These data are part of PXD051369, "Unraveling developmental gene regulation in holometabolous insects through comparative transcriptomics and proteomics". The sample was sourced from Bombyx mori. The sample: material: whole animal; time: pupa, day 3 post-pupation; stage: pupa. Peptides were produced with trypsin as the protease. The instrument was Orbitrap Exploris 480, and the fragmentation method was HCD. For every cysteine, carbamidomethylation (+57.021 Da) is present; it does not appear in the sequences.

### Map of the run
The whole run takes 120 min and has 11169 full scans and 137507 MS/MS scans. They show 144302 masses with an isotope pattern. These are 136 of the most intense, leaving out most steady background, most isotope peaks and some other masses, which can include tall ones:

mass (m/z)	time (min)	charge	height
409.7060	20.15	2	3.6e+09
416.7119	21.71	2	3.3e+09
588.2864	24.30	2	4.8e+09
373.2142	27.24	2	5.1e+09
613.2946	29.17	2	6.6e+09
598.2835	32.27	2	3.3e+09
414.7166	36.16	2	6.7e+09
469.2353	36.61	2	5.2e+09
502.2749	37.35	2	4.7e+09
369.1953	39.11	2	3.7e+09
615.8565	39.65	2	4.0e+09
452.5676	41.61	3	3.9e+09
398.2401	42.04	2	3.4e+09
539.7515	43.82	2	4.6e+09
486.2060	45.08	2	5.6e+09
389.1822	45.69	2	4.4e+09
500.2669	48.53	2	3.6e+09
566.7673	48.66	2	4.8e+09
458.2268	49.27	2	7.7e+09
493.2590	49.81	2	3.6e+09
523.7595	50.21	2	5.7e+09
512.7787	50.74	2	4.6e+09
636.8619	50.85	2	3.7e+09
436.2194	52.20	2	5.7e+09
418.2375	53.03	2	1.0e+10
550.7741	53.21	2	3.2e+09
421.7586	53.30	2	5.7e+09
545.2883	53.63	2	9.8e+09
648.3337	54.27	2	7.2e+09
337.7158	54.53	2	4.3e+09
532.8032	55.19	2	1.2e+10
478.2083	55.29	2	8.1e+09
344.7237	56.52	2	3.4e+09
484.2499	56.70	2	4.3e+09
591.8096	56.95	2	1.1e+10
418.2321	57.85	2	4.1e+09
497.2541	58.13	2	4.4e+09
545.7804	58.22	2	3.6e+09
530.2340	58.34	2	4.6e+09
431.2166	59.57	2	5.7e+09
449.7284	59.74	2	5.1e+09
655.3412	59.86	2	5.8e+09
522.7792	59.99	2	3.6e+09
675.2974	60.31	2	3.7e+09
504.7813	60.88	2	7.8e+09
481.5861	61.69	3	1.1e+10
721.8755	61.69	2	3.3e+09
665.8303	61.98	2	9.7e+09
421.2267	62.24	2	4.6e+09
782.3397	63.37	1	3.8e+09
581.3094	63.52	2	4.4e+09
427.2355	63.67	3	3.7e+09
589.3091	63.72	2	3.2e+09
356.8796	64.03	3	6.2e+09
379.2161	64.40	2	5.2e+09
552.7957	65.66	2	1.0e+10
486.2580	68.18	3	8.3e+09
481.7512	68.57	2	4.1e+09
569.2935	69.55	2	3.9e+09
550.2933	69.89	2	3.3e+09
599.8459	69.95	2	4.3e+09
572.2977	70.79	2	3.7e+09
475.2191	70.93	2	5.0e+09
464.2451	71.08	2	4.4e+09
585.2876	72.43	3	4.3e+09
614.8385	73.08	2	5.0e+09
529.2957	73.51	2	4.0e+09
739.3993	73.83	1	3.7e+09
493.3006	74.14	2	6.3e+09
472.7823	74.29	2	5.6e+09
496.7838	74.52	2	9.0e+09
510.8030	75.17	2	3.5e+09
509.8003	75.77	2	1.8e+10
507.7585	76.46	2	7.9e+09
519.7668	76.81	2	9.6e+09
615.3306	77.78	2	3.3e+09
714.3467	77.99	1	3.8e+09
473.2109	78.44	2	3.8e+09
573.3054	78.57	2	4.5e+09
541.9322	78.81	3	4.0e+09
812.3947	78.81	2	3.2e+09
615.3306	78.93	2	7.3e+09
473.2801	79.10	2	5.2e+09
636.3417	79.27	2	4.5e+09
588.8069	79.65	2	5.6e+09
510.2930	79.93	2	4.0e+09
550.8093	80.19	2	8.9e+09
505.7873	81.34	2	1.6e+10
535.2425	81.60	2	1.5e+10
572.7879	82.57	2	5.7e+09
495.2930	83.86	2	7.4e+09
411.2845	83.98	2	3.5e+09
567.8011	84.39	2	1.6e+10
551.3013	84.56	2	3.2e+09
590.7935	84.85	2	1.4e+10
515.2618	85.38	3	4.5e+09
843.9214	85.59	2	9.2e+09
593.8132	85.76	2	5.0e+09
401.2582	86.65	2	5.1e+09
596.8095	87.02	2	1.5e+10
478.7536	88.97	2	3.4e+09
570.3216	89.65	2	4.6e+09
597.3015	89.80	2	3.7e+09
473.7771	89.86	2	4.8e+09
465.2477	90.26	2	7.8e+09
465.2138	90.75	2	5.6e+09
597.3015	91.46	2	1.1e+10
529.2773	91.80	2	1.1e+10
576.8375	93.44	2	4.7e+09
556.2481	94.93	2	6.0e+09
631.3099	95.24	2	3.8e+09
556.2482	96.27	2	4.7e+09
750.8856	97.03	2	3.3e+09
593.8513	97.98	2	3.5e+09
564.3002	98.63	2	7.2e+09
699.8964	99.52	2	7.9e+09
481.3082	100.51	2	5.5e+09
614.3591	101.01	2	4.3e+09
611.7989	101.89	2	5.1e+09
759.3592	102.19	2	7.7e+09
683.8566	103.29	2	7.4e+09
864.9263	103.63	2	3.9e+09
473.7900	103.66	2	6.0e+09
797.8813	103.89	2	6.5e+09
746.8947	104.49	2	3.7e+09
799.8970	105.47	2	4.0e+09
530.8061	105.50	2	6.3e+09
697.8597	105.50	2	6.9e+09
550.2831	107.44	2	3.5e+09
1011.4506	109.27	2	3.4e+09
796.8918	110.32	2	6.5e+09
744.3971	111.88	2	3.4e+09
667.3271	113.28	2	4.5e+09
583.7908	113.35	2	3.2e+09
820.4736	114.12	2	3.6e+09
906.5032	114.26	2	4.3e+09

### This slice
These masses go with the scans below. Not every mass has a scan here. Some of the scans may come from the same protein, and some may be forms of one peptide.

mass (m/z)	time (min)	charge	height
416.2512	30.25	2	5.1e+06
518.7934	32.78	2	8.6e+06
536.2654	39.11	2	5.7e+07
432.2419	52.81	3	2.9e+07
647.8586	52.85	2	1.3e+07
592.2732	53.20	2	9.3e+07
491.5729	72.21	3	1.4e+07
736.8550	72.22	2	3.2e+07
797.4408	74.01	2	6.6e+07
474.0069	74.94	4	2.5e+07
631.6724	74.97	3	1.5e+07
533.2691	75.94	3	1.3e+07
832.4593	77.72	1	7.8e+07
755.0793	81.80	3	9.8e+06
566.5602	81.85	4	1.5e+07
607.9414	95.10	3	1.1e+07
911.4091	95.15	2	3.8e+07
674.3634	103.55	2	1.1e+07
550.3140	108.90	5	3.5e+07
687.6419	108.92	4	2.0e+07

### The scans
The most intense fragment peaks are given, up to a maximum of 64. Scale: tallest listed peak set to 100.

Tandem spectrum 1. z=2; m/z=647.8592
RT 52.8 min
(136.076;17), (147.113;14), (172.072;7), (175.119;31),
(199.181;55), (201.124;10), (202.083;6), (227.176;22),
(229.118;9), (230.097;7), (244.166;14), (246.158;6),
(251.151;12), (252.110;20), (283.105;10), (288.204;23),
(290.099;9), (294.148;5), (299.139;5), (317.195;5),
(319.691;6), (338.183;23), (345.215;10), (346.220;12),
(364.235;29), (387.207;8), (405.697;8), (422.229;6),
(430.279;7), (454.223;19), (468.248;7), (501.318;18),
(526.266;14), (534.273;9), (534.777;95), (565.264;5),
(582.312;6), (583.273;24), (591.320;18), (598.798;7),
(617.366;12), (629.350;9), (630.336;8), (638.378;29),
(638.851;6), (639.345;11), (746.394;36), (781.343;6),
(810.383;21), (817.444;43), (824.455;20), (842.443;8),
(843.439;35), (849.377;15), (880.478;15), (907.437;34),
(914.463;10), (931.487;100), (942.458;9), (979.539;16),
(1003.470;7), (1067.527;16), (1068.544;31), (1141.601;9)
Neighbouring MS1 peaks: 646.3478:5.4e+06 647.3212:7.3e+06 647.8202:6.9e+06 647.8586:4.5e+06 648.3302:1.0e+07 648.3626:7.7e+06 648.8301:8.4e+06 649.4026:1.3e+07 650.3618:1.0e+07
Call: ILHNAESLELR, confident
Fragment ions:
y1	175.119
y2	288.204
y5	617.366
y7	817.444
y8	931.487
y9	1068.544
y9^2	534.777
y10^2	591.320
b2	227.176
b3	364.235
y8-NH3	914.463
y9-NH3^2	526.266
y10-H2O^2	582.312
a2	199.181
precursor-H2O^2	638.851
precursor-NH3^2	639.345
internal SL	201.124
internal LH	251.151
internal HN	252.110
Probable co-eluting peptide: VEDQWHALAAR (2+, m/z 648.33): b2 229.118, y2 246.158, y3 317.195, y4 430.279, y5 501.318, y6 638.378, y7 824.455

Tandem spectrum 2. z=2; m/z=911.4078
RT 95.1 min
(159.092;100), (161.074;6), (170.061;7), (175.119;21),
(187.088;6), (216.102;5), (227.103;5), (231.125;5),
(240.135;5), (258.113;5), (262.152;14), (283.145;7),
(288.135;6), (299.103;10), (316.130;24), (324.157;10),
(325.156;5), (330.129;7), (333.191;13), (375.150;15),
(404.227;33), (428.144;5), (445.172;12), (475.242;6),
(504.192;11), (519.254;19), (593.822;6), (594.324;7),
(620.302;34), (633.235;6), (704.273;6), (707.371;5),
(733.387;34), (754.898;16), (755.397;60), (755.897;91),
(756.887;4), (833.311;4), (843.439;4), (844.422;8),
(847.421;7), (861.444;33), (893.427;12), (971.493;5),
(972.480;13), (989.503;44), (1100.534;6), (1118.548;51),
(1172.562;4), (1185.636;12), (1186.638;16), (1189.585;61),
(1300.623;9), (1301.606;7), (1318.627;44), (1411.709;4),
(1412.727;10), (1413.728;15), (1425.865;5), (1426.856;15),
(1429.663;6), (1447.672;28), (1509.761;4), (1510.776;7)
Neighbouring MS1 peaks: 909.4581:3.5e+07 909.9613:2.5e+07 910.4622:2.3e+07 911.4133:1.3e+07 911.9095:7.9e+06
Call: GMWEEAEQQLTDAASR, confident
Fragment ions:
y1	175.119
y2	262.152
y3	333.191
y4	404.227
y5	519.254
y6	620.302
y7	733.387
y8	861.444
y9	989.503
y10	1118.548
y11	1189.585
y12	1318.627
y13	1447.672
b3	375.150
b4	504.192
b5	633.235
b6	704.273
b7	833.311
y8-H2O	843.439
y8-NH3	844.422
y9-H2O	971.493
y9-NH3	972.480
y10-H2O	1100.534
y11-NH3	1172.562
y12-H2O	1300.623
y12-NH3	1301.606
y13-H2O	1429.663
a2	161.074
internal WE-CO	288.135
internal WE	316.130
internal EEA	330.129
internal WEE	445.172
imm. W	159.092

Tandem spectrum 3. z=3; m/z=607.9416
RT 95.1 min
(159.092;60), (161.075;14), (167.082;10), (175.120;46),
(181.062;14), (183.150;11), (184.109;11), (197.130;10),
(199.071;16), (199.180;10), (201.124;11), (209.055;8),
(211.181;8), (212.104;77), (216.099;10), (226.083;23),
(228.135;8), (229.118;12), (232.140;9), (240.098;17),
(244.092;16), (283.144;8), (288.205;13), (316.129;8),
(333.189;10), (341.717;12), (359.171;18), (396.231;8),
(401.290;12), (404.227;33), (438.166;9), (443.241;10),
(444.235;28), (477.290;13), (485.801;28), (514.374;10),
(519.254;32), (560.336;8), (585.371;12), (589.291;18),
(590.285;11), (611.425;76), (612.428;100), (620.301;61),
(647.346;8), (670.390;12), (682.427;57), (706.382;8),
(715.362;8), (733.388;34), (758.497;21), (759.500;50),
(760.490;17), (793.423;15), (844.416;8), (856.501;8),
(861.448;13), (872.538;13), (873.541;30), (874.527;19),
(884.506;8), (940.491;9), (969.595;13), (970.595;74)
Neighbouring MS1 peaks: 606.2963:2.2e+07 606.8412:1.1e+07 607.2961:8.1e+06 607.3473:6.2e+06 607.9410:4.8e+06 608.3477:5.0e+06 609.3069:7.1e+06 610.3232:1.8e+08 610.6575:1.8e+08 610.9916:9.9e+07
Same neutral mass as scan 2, in a different charge state and at about the same time. Shared peaks include scan 2's y1, y3, y4, y5, y6, y7 and y8.
Call: GMWEEAEQQLTDAASR, probable
Fragment ions:
y1	175.120
y3	333.189
y4	404.227
y5	519.254
y6	620.301
y7	733.388
y8	861.448
y8-NH3	844.416
a2	161.075
imm. W	159.092
Probable co-eluting peptide: ENPNFPILIR (2+, m/z 606.84): b2 244.092, y2 288.205, y3 401.290, y4 514.374, y5 611.425, y6 758.497, y7 872.538, y8 969.595

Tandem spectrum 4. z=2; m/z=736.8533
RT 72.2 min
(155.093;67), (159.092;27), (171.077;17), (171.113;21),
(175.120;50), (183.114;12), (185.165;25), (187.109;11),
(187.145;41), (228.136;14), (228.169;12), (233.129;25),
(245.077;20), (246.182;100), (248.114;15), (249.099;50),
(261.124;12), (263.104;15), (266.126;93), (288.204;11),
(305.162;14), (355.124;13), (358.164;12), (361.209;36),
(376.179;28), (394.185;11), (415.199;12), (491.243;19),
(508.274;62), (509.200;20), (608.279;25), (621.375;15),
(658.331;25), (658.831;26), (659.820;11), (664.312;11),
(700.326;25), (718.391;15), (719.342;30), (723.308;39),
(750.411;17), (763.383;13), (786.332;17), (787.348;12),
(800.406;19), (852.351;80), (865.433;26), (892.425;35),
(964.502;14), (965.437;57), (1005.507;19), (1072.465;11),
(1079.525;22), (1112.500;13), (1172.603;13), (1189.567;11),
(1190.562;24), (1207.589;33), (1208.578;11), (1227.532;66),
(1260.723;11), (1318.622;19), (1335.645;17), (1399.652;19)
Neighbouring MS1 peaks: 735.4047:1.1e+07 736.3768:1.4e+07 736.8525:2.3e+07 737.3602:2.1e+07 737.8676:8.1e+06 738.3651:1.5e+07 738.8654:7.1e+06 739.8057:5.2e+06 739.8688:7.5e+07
Call: HQQDVDELFDVK, confident
Fragment ions:
y2	246.182
y3	361.209
y4	508.274
y6	750.411
y7	865.433
y8	964.502
y9	1079.525
y10	1207.589
y11	1335.645
b2	266.126
b3	394.185
b5	608.279
b6	723.308
b7	852.351
b8	965.437
b9	1112.500
b10	1227.532
y10-H2O	1189.567
y10-NH3	1190.562
y11-NH3	1318.622
y11-NH3^2	659.820
b2-H2O	248.114
b2-NH3	249.099
internal DE	245.077
internal FD	263.104
internal DEL	358.164

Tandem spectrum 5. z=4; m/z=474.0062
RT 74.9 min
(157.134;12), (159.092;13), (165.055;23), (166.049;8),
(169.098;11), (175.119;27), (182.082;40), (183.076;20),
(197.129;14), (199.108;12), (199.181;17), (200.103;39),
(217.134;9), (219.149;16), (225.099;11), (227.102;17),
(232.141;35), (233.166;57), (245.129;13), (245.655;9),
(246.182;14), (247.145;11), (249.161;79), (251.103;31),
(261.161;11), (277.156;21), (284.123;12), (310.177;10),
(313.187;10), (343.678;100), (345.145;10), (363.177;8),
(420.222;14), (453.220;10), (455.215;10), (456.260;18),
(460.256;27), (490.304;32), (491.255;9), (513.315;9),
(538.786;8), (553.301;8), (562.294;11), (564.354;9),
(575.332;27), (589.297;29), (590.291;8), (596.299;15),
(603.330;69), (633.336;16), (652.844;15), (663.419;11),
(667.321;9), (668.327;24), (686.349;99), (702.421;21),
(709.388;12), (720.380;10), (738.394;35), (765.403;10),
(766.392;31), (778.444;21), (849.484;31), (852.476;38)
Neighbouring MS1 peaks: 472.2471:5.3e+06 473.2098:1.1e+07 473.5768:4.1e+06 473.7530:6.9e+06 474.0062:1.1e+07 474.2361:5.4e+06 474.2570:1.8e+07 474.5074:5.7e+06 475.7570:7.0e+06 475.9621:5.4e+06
Call: YLAQLLDSHPQHPFVK, confident
Fragment ions:
y2	246.182
y3^2	197.129
y4	490.304
y4^2	245.655
y7	852.476
y9^2	538.786
y10^2	596.299
y11^2	652.844
y12^2	709.388
b2	277.156
b6	702.421
y6-NH3	738.394
a2	249.161
internal LAQ	313.187
internal HPQ	363.177

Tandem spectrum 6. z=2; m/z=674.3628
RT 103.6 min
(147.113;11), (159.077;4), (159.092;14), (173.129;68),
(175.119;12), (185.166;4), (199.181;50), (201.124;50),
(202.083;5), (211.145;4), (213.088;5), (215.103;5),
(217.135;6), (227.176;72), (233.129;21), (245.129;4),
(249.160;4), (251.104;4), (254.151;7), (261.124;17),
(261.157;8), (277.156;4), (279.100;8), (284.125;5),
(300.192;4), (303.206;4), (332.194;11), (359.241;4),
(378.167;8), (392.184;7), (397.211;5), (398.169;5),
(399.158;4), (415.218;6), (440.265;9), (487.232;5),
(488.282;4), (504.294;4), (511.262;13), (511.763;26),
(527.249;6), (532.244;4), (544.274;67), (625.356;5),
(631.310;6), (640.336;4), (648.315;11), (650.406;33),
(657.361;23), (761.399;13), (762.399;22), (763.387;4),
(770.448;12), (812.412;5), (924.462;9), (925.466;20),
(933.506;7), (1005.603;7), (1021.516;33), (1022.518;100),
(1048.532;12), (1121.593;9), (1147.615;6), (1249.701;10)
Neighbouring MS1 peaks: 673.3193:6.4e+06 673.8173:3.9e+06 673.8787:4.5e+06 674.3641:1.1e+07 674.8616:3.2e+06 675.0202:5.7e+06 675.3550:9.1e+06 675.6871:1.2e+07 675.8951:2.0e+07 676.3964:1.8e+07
Call: SLVDYLLPDANK, confident
Fragment ions:
y1	147.113
y2	261.157
y3	332.194
y5	544.274
y6	657.361
y7	770.448
y8	933.506
y9	1048.532
b2	201.124
b3	300.192
b4	415.218
y5-NH3	527.249
y6-NH3	640.336
b4-H2O	397.211
a2	173.129
internal PDA	284.125
internal VDY	378.167
internal DYL	392.184
internal PDAN	398.169
Probable co-eluting peptide: LLVPYICEAIR (2+, m/z 673.88): y1 175.119, b2 227.176, y3 359.241, y4 488.282, y5 648.315, y6 761.399, y7 924.462, y8 1021.516

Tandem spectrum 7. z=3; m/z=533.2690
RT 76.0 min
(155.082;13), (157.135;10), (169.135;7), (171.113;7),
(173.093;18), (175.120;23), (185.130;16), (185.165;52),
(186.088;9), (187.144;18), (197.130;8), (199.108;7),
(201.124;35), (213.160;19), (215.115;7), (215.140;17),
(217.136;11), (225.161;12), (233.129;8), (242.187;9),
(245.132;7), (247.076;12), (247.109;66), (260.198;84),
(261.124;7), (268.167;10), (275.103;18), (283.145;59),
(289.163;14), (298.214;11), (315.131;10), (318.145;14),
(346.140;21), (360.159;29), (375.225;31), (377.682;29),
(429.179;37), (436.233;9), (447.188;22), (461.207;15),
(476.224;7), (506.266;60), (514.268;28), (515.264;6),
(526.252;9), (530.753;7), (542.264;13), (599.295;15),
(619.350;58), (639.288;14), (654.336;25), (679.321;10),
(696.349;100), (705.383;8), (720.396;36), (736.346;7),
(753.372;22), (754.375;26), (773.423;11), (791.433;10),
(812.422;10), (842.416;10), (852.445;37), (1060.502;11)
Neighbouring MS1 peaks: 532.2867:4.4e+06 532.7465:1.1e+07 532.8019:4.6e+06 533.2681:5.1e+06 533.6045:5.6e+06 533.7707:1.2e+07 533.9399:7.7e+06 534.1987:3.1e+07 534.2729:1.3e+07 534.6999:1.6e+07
Call: no peptide assigned

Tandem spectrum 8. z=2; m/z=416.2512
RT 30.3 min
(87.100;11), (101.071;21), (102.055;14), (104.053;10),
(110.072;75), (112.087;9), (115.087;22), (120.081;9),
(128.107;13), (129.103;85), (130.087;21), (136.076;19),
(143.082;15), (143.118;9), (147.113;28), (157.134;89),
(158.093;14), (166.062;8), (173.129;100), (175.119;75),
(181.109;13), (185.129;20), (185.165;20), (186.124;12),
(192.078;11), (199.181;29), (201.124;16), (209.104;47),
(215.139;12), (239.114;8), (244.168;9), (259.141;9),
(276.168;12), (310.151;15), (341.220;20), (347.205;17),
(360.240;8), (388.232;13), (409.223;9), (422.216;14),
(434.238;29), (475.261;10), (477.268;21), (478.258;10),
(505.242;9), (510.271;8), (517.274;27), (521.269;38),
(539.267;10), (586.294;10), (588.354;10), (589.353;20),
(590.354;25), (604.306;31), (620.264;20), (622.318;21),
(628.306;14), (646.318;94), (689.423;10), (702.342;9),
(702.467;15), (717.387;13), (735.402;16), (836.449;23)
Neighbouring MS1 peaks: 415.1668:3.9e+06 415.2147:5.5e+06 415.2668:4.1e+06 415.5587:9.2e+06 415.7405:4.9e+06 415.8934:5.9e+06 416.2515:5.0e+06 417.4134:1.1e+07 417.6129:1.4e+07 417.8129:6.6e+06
Call: AAVLTQTK, probable
Fragment ions:
y1	147.113
y4	477.268
y5	590.354
y6	689.423
b2	143.082
y1-H2O	129.103
y1-NH3	130.087
a2	115.087
imm. Q	101.071
Probable co-eluting peptide: TVAHTLTSSATR (3+, m/z 415.56): y1 175.119, b2 201.124, y2 276.168, y3 347.205, b4 409.223, y4 434.238, b5 510.271, y5 521.269, y6 622.318, y7 735.402, y8 836.449

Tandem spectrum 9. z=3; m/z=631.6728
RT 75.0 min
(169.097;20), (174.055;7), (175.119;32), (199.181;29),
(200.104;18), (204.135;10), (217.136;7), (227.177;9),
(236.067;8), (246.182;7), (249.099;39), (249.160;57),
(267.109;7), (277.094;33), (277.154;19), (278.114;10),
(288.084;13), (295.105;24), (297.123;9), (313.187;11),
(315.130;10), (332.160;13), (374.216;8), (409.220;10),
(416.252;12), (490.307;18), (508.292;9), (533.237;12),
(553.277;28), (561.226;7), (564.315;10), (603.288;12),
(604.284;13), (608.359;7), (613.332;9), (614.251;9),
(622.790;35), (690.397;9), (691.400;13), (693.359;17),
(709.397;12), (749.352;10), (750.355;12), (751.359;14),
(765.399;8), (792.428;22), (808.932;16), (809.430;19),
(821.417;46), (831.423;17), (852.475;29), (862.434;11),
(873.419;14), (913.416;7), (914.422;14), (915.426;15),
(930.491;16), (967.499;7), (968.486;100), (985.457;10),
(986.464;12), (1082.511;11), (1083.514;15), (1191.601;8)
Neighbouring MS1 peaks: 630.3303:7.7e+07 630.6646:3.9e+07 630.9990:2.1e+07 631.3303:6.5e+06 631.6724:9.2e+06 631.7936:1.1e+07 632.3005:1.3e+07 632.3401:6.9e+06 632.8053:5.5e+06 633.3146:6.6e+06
The same neutral mass as scan 5, in a different charge state and at about the same time. The peaks in common include scan 5's b2, y2, y4 and y7.
Call: YLAQLLDSHPQHPFVK, probable
Fragment ions:
y2	246.182
y4	490.307
y7	852.475
y10	1191.601
y14^2	808.932
b2	277.154
b12-H2O^2	693.359
a2	249.160
y14^2 13C	809.430

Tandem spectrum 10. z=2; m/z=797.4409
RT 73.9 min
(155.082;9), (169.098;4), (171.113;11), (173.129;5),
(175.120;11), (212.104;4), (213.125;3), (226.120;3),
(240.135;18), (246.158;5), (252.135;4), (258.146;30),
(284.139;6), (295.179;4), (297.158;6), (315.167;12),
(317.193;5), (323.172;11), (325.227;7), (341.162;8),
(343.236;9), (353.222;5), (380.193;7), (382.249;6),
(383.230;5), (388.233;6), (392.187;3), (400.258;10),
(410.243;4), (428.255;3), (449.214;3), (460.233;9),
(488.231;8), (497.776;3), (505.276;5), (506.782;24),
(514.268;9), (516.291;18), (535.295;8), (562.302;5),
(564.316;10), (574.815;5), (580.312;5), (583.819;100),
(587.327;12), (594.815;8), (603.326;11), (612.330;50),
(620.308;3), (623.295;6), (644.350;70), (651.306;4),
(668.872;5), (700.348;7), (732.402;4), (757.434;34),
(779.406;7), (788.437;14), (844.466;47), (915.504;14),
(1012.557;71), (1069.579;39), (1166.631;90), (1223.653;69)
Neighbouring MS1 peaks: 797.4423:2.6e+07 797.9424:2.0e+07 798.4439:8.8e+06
Call: LGSLGPGPASLGAGAAAAR, confident
Fragment ions:
y1	175.120
y2	246.158
y3	317.193
y4	388.233
y6	516.291
y7	587.327
y8	644.350
y9	757.434
y10	844.466
y11	915.504
y12	1012.557
y12^2	506.782
y13	1069.579
y13^2	535.295
y14	1166.631
y14^2	583.819
y15	1223.653
y15^2	612.330
y16^2	668.872
b2	171.113
b3	258.146
b5	428.255
y12-H2O^2	497.776
y14-H2O^2	574.815
y15-H2O^2	603.326
b3-H2O	240.135
b4-H2O	353.222
b5-H2O	410.243
b7-H2O	564.316
b9-H2O	732.402
a5	400.258
precursor-H2O^2	788.437
internal GP	155.082
internal PA	169.098
internal GPG	212.104
internal GPA	226.120
internal PGP	252.135
internal GSLG	315.167
internal PGPA	323.172

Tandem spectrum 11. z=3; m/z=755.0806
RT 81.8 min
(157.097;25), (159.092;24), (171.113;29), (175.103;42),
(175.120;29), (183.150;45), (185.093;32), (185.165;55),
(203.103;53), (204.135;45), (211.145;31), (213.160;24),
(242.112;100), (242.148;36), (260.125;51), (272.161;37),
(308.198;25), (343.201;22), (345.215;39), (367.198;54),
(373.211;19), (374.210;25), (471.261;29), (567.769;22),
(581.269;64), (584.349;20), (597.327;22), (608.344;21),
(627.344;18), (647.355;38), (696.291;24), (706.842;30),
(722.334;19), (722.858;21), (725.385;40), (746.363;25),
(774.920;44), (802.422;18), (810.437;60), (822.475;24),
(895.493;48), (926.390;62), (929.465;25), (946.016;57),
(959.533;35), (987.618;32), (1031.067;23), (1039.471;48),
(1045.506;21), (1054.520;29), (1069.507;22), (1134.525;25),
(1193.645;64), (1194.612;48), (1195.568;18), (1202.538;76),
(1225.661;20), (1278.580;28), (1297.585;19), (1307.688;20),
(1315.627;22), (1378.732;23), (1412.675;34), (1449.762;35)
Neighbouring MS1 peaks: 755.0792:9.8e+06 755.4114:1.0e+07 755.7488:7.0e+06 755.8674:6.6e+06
Call: TTGITGLAVAANPHHTLGALYGK, confident
Fragment ions:
y2	204.135
y3	367.198
y6	608.344
y8	822.475
y9	959.533
y11	1193.645
y11^2	597.327
y12	1307.688
y13	1378.732
y14	1449.762
y14^2	725.385
y15^2	774.920
y16^2	810.437
y18^2	895.493
y19^2	946.016
y21^2	1031.067
b2	203.103
b3	260.125
b4	373.211
y9-H2O^2	471.261
b2-H2O	185.093
b3-H2O	242.112
a4	345.215
internal GI	171.113
internal GLA	242.148
internal TGI	272.161
internal TGLA	343.201

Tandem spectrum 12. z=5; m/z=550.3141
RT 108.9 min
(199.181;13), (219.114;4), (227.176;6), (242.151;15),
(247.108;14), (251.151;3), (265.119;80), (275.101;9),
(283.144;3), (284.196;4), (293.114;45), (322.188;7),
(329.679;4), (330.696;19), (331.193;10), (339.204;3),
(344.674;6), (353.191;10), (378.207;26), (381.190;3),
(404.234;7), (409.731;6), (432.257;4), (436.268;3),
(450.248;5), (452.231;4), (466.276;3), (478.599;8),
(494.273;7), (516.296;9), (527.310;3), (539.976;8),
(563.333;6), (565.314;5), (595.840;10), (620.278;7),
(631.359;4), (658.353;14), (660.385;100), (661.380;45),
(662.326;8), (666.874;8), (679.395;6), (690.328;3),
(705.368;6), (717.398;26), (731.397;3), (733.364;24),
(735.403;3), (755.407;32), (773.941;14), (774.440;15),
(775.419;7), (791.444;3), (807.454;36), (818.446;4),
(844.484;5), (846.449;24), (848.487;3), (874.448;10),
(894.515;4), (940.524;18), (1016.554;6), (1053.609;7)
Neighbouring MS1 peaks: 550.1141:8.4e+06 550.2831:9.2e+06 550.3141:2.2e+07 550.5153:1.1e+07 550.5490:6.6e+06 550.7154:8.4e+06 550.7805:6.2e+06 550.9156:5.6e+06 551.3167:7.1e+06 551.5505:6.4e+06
Call: APQHADLLLGLALTAAHLGKPPEVSAR as its M+1 isotope, confident
Fragment ions:
y4	432.257
y6	658.353
y6^2	329.679
y7	755.407
y7^2	378.207
y9	940.524
y10	1053.609
y10^2	527.310
y11^2	595.840
y12^2	631.359
y13^2	666.874
y14^2	717.398
y14^3	478.599
y15^2	773.941
y15^3	516.296
y16^3	539.976
y18^2	894.515
b6	620.278
b7	733.364
b8	846.449
b10	1016.554
a7	705.368
internal GLA	242.151
internal LLG	284.196
internal AHL	322.188
internal TAAH	381.190
internal HLGK	436.268
internal PQHADL	662.326
y15^2 13C	774.440

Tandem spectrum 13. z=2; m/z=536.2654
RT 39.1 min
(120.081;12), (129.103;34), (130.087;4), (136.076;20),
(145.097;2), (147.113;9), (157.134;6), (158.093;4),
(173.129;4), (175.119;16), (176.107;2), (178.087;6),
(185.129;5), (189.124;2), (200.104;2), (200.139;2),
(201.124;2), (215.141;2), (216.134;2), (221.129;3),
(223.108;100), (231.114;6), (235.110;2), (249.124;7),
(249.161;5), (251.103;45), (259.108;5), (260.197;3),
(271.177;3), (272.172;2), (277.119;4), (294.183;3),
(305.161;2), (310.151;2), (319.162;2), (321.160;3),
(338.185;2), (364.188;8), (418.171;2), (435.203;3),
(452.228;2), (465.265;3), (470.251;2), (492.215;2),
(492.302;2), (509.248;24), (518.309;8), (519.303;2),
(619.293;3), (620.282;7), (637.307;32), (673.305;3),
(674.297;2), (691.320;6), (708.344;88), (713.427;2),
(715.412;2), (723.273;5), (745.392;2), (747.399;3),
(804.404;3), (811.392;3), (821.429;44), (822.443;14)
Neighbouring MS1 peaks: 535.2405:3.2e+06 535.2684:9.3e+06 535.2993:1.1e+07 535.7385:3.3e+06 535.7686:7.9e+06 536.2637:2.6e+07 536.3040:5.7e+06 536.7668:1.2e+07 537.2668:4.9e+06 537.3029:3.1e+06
Call: SYIAQGNYR, confident
Fragment ions:
y1	175.119
y2	338.185
y3	452.228
y4	509.248
y5	637.307
y6	708.344
y7	821.429
b2	251.103
b3	364.188
y1-NH3	158.093
y2-NH3	321.160
y3-NH3	435.203
y5-NH3	620.282
y6-NH3	691.320
y7-NH3	804.404
a2	223.108
internal IA-CO	157.134
internal IA	185.129
internal AQ	200.104
imm. Y	136.076

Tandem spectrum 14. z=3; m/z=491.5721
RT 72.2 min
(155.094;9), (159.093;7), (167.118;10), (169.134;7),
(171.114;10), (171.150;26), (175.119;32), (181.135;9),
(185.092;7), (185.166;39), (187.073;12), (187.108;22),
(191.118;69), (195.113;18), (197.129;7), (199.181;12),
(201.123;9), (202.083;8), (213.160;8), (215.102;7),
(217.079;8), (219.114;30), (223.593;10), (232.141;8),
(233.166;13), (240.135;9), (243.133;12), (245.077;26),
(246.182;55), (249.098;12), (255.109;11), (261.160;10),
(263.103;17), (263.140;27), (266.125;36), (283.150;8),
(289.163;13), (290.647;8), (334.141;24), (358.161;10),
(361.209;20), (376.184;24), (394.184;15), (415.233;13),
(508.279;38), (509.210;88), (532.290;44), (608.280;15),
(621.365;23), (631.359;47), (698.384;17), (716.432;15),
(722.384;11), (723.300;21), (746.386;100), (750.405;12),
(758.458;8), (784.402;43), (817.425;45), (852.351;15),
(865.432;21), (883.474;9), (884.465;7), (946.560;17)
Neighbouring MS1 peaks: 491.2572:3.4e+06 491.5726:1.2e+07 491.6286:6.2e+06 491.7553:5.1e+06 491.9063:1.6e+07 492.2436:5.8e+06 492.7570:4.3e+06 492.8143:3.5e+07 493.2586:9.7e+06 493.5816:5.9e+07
Same neutral mass as scan 4, at another charge and at about the same time. Recurring here: scan 4's b5, b6, b7, y2, y3, y4, y6 and y7.
Call: HQQDVDELFDVK, confident
Fragment ions:
y2	246.182
y3	361.209
y4	508.279
y5	621.365
y6	750.405
y7	865.432
b2	266.125
b3	394.184
b4	509.210
b4^2	255.109
b5	608.280
b6	723.300
b7	852.351
b2-NH3	249.098
internal DEL	358.161

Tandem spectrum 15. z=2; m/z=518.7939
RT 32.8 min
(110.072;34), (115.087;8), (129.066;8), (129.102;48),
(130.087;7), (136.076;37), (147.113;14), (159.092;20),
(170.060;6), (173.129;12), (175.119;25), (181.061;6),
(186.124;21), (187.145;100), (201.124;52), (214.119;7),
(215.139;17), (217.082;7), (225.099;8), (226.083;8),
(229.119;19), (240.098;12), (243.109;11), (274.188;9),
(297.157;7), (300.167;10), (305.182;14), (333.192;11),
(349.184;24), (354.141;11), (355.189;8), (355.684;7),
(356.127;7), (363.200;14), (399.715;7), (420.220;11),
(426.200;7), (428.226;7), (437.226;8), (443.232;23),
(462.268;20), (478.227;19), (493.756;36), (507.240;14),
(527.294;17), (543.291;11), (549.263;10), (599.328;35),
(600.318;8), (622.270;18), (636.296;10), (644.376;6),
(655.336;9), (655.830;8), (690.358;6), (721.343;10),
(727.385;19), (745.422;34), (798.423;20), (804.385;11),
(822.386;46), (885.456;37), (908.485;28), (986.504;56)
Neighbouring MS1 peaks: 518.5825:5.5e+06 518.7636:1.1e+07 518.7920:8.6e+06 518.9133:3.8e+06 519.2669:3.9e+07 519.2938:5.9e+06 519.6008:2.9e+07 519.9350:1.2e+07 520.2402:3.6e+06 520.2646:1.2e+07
Call: KYTEQIVR, probable
Fragment ions:
y1	175.119
y2	274.188
y5	644.376
y6	745.422
y7	908.485
imm. Y	136.076

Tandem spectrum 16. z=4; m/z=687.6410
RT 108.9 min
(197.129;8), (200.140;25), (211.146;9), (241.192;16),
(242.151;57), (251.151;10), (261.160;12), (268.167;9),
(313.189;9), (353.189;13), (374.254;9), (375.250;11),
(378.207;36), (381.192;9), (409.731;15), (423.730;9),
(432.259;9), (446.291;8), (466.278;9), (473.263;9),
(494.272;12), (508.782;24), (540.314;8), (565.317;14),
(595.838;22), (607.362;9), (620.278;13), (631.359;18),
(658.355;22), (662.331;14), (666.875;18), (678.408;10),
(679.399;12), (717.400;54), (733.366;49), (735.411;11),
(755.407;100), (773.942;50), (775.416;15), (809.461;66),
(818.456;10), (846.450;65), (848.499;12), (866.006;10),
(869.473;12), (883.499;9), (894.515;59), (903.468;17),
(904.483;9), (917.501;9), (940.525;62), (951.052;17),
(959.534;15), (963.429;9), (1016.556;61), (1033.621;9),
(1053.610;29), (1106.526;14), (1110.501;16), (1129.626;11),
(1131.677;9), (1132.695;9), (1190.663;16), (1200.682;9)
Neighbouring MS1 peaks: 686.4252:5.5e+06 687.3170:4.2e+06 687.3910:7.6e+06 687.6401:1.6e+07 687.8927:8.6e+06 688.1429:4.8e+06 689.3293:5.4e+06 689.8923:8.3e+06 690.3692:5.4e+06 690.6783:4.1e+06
Call: APQHADLLLGLALTAAHLGKPPEVSAR as its M+1 isotope, confident
Fragment ions:
y4	432.259
y6	658.355
y7	755.407
y7^2	378.207
y8	883.499
y9	940.525
y10	1053.610
y11	1190.663
y11^2	595.838
y12^2	631.359
y13^2	666.875
y14^2	717.400
y15^2	773.942
y16^2	809.461
y17^2	866.006
y18^2	894.515
y19^2	951.052
b6	620.278
b7	733.366
b8	846.450
b8^2	423.730
b9	959.534
b10	1016.556
b10^2	508.782
b12	1200.682
a8	818.456
internal GLA	242.151
internal HL	251.151
internal TAAH	381.192
internal PQHADL	662.331

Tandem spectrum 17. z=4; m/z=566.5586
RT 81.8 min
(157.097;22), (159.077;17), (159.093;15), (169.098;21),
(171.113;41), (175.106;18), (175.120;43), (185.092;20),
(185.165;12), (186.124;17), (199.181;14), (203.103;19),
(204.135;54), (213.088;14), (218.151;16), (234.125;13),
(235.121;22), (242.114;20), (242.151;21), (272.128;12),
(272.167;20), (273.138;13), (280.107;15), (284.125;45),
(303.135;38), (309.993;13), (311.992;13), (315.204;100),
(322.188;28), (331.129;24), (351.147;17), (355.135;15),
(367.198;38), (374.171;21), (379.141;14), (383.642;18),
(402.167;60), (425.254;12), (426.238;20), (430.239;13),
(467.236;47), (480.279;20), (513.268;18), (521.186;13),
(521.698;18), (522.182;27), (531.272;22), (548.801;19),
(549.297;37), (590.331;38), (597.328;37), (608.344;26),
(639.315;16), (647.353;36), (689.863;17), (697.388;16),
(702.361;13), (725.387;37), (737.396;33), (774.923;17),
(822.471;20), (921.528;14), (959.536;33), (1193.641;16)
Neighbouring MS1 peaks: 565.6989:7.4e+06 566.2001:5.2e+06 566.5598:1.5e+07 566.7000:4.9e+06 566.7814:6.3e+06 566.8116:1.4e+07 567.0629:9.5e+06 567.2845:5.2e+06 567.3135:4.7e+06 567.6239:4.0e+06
The same neutral mass as scan 11, in a different charge state and at about the same time. The peaks in common include scan 11's y3, y6, y8, y9, y11, y11^2, y14^2 and y15^2.
Call: TTGITGLAVAANPHHTLGALYGK, confident
Fragment ions:
y2	204.135
y3	367.198
y4	480.279
y6	608.344
y8	822.471
y9	959.536
y10^2	548.801
y11	1193.641
y11^2	597.328
y13^2	689.863
y14^2	725.387
y15^2	774.923
b2	203.103
b6	531.272
y2-H2O	186.124
b2-H2O	185.092
b3-H2O	242.114
b6-H2O	513.268
b8-H2O	697.388
a2	175.106
internal GLA	242.151

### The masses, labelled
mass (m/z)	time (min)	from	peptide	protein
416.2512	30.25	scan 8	AAVLTQTK	NADH dehydrogenase 1 alpha subcomplex subunit 5 (Q1G0N4)
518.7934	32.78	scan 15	KYTEQIVR	NADH dehydrogenase 1 alpha subcomplex subunit 5 (Q1G0N4)
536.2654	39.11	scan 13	SYIAQGNYR	COPE
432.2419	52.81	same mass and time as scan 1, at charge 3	ILHNAESLELR	COPE
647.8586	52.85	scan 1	ILHNAESLELR	COPE
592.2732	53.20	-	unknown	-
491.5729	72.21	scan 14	HQQDVDELFDVK	COPE
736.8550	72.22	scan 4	HQQDVDELFDVK	COPE
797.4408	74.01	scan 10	LGSLGPGPASLGAGAAAAR	COPE
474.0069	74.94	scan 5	YLAQLLDSHPQHPFVK	COPE
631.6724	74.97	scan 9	YLAQLLDSHPQHPFVK	COPE
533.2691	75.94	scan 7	unknown	-
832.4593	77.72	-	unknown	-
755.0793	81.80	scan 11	TTGITGLAVAANPHHTLGALYGK	NADH dehydrogenase 1 alpha subcomplex subunit 5 (Q1G0N4)
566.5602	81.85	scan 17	TTGITGLAVAANPHHTLGALYGK	NADH dehydrogenase 1 alpha subcomplex subunit 5 (Q1G0N4)
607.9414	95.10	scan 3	GMWEEAEQQLTDAASR	COPE
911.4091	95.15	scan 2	GMWEEAEQQLTDAASR	COPE
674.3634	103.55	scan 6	SLVDYLLPDANK	COPE
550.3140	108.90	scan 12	APQHADLLLGLALTAAHLGKPPEVSAR as its M+1 isotope	COPE
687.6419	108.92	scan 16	APQHADLLLGLALTAAHLGKPPEVSAR as its M+1 isotope	COPE

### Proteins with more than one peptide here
- Scans 1, 2, 3, 4, 5, 6, 9, 10, 12, 13, 14 and 16: 8 peptides of Coatomer subunit epsilon (COPE, D2Y4R6). These scans cover residues 4-15, 51-59, 77-88, 130-140 and 203-280 of its 302 residues.
- Scans 8, 11, 15 and 17: 3 peptides of NADH dehydrogenase 1 alpha subcomplex subunit 5 (100101189, Q1G0N4). These scans cover residues 7-29, 45-52 and 55-62 of its 118 residues.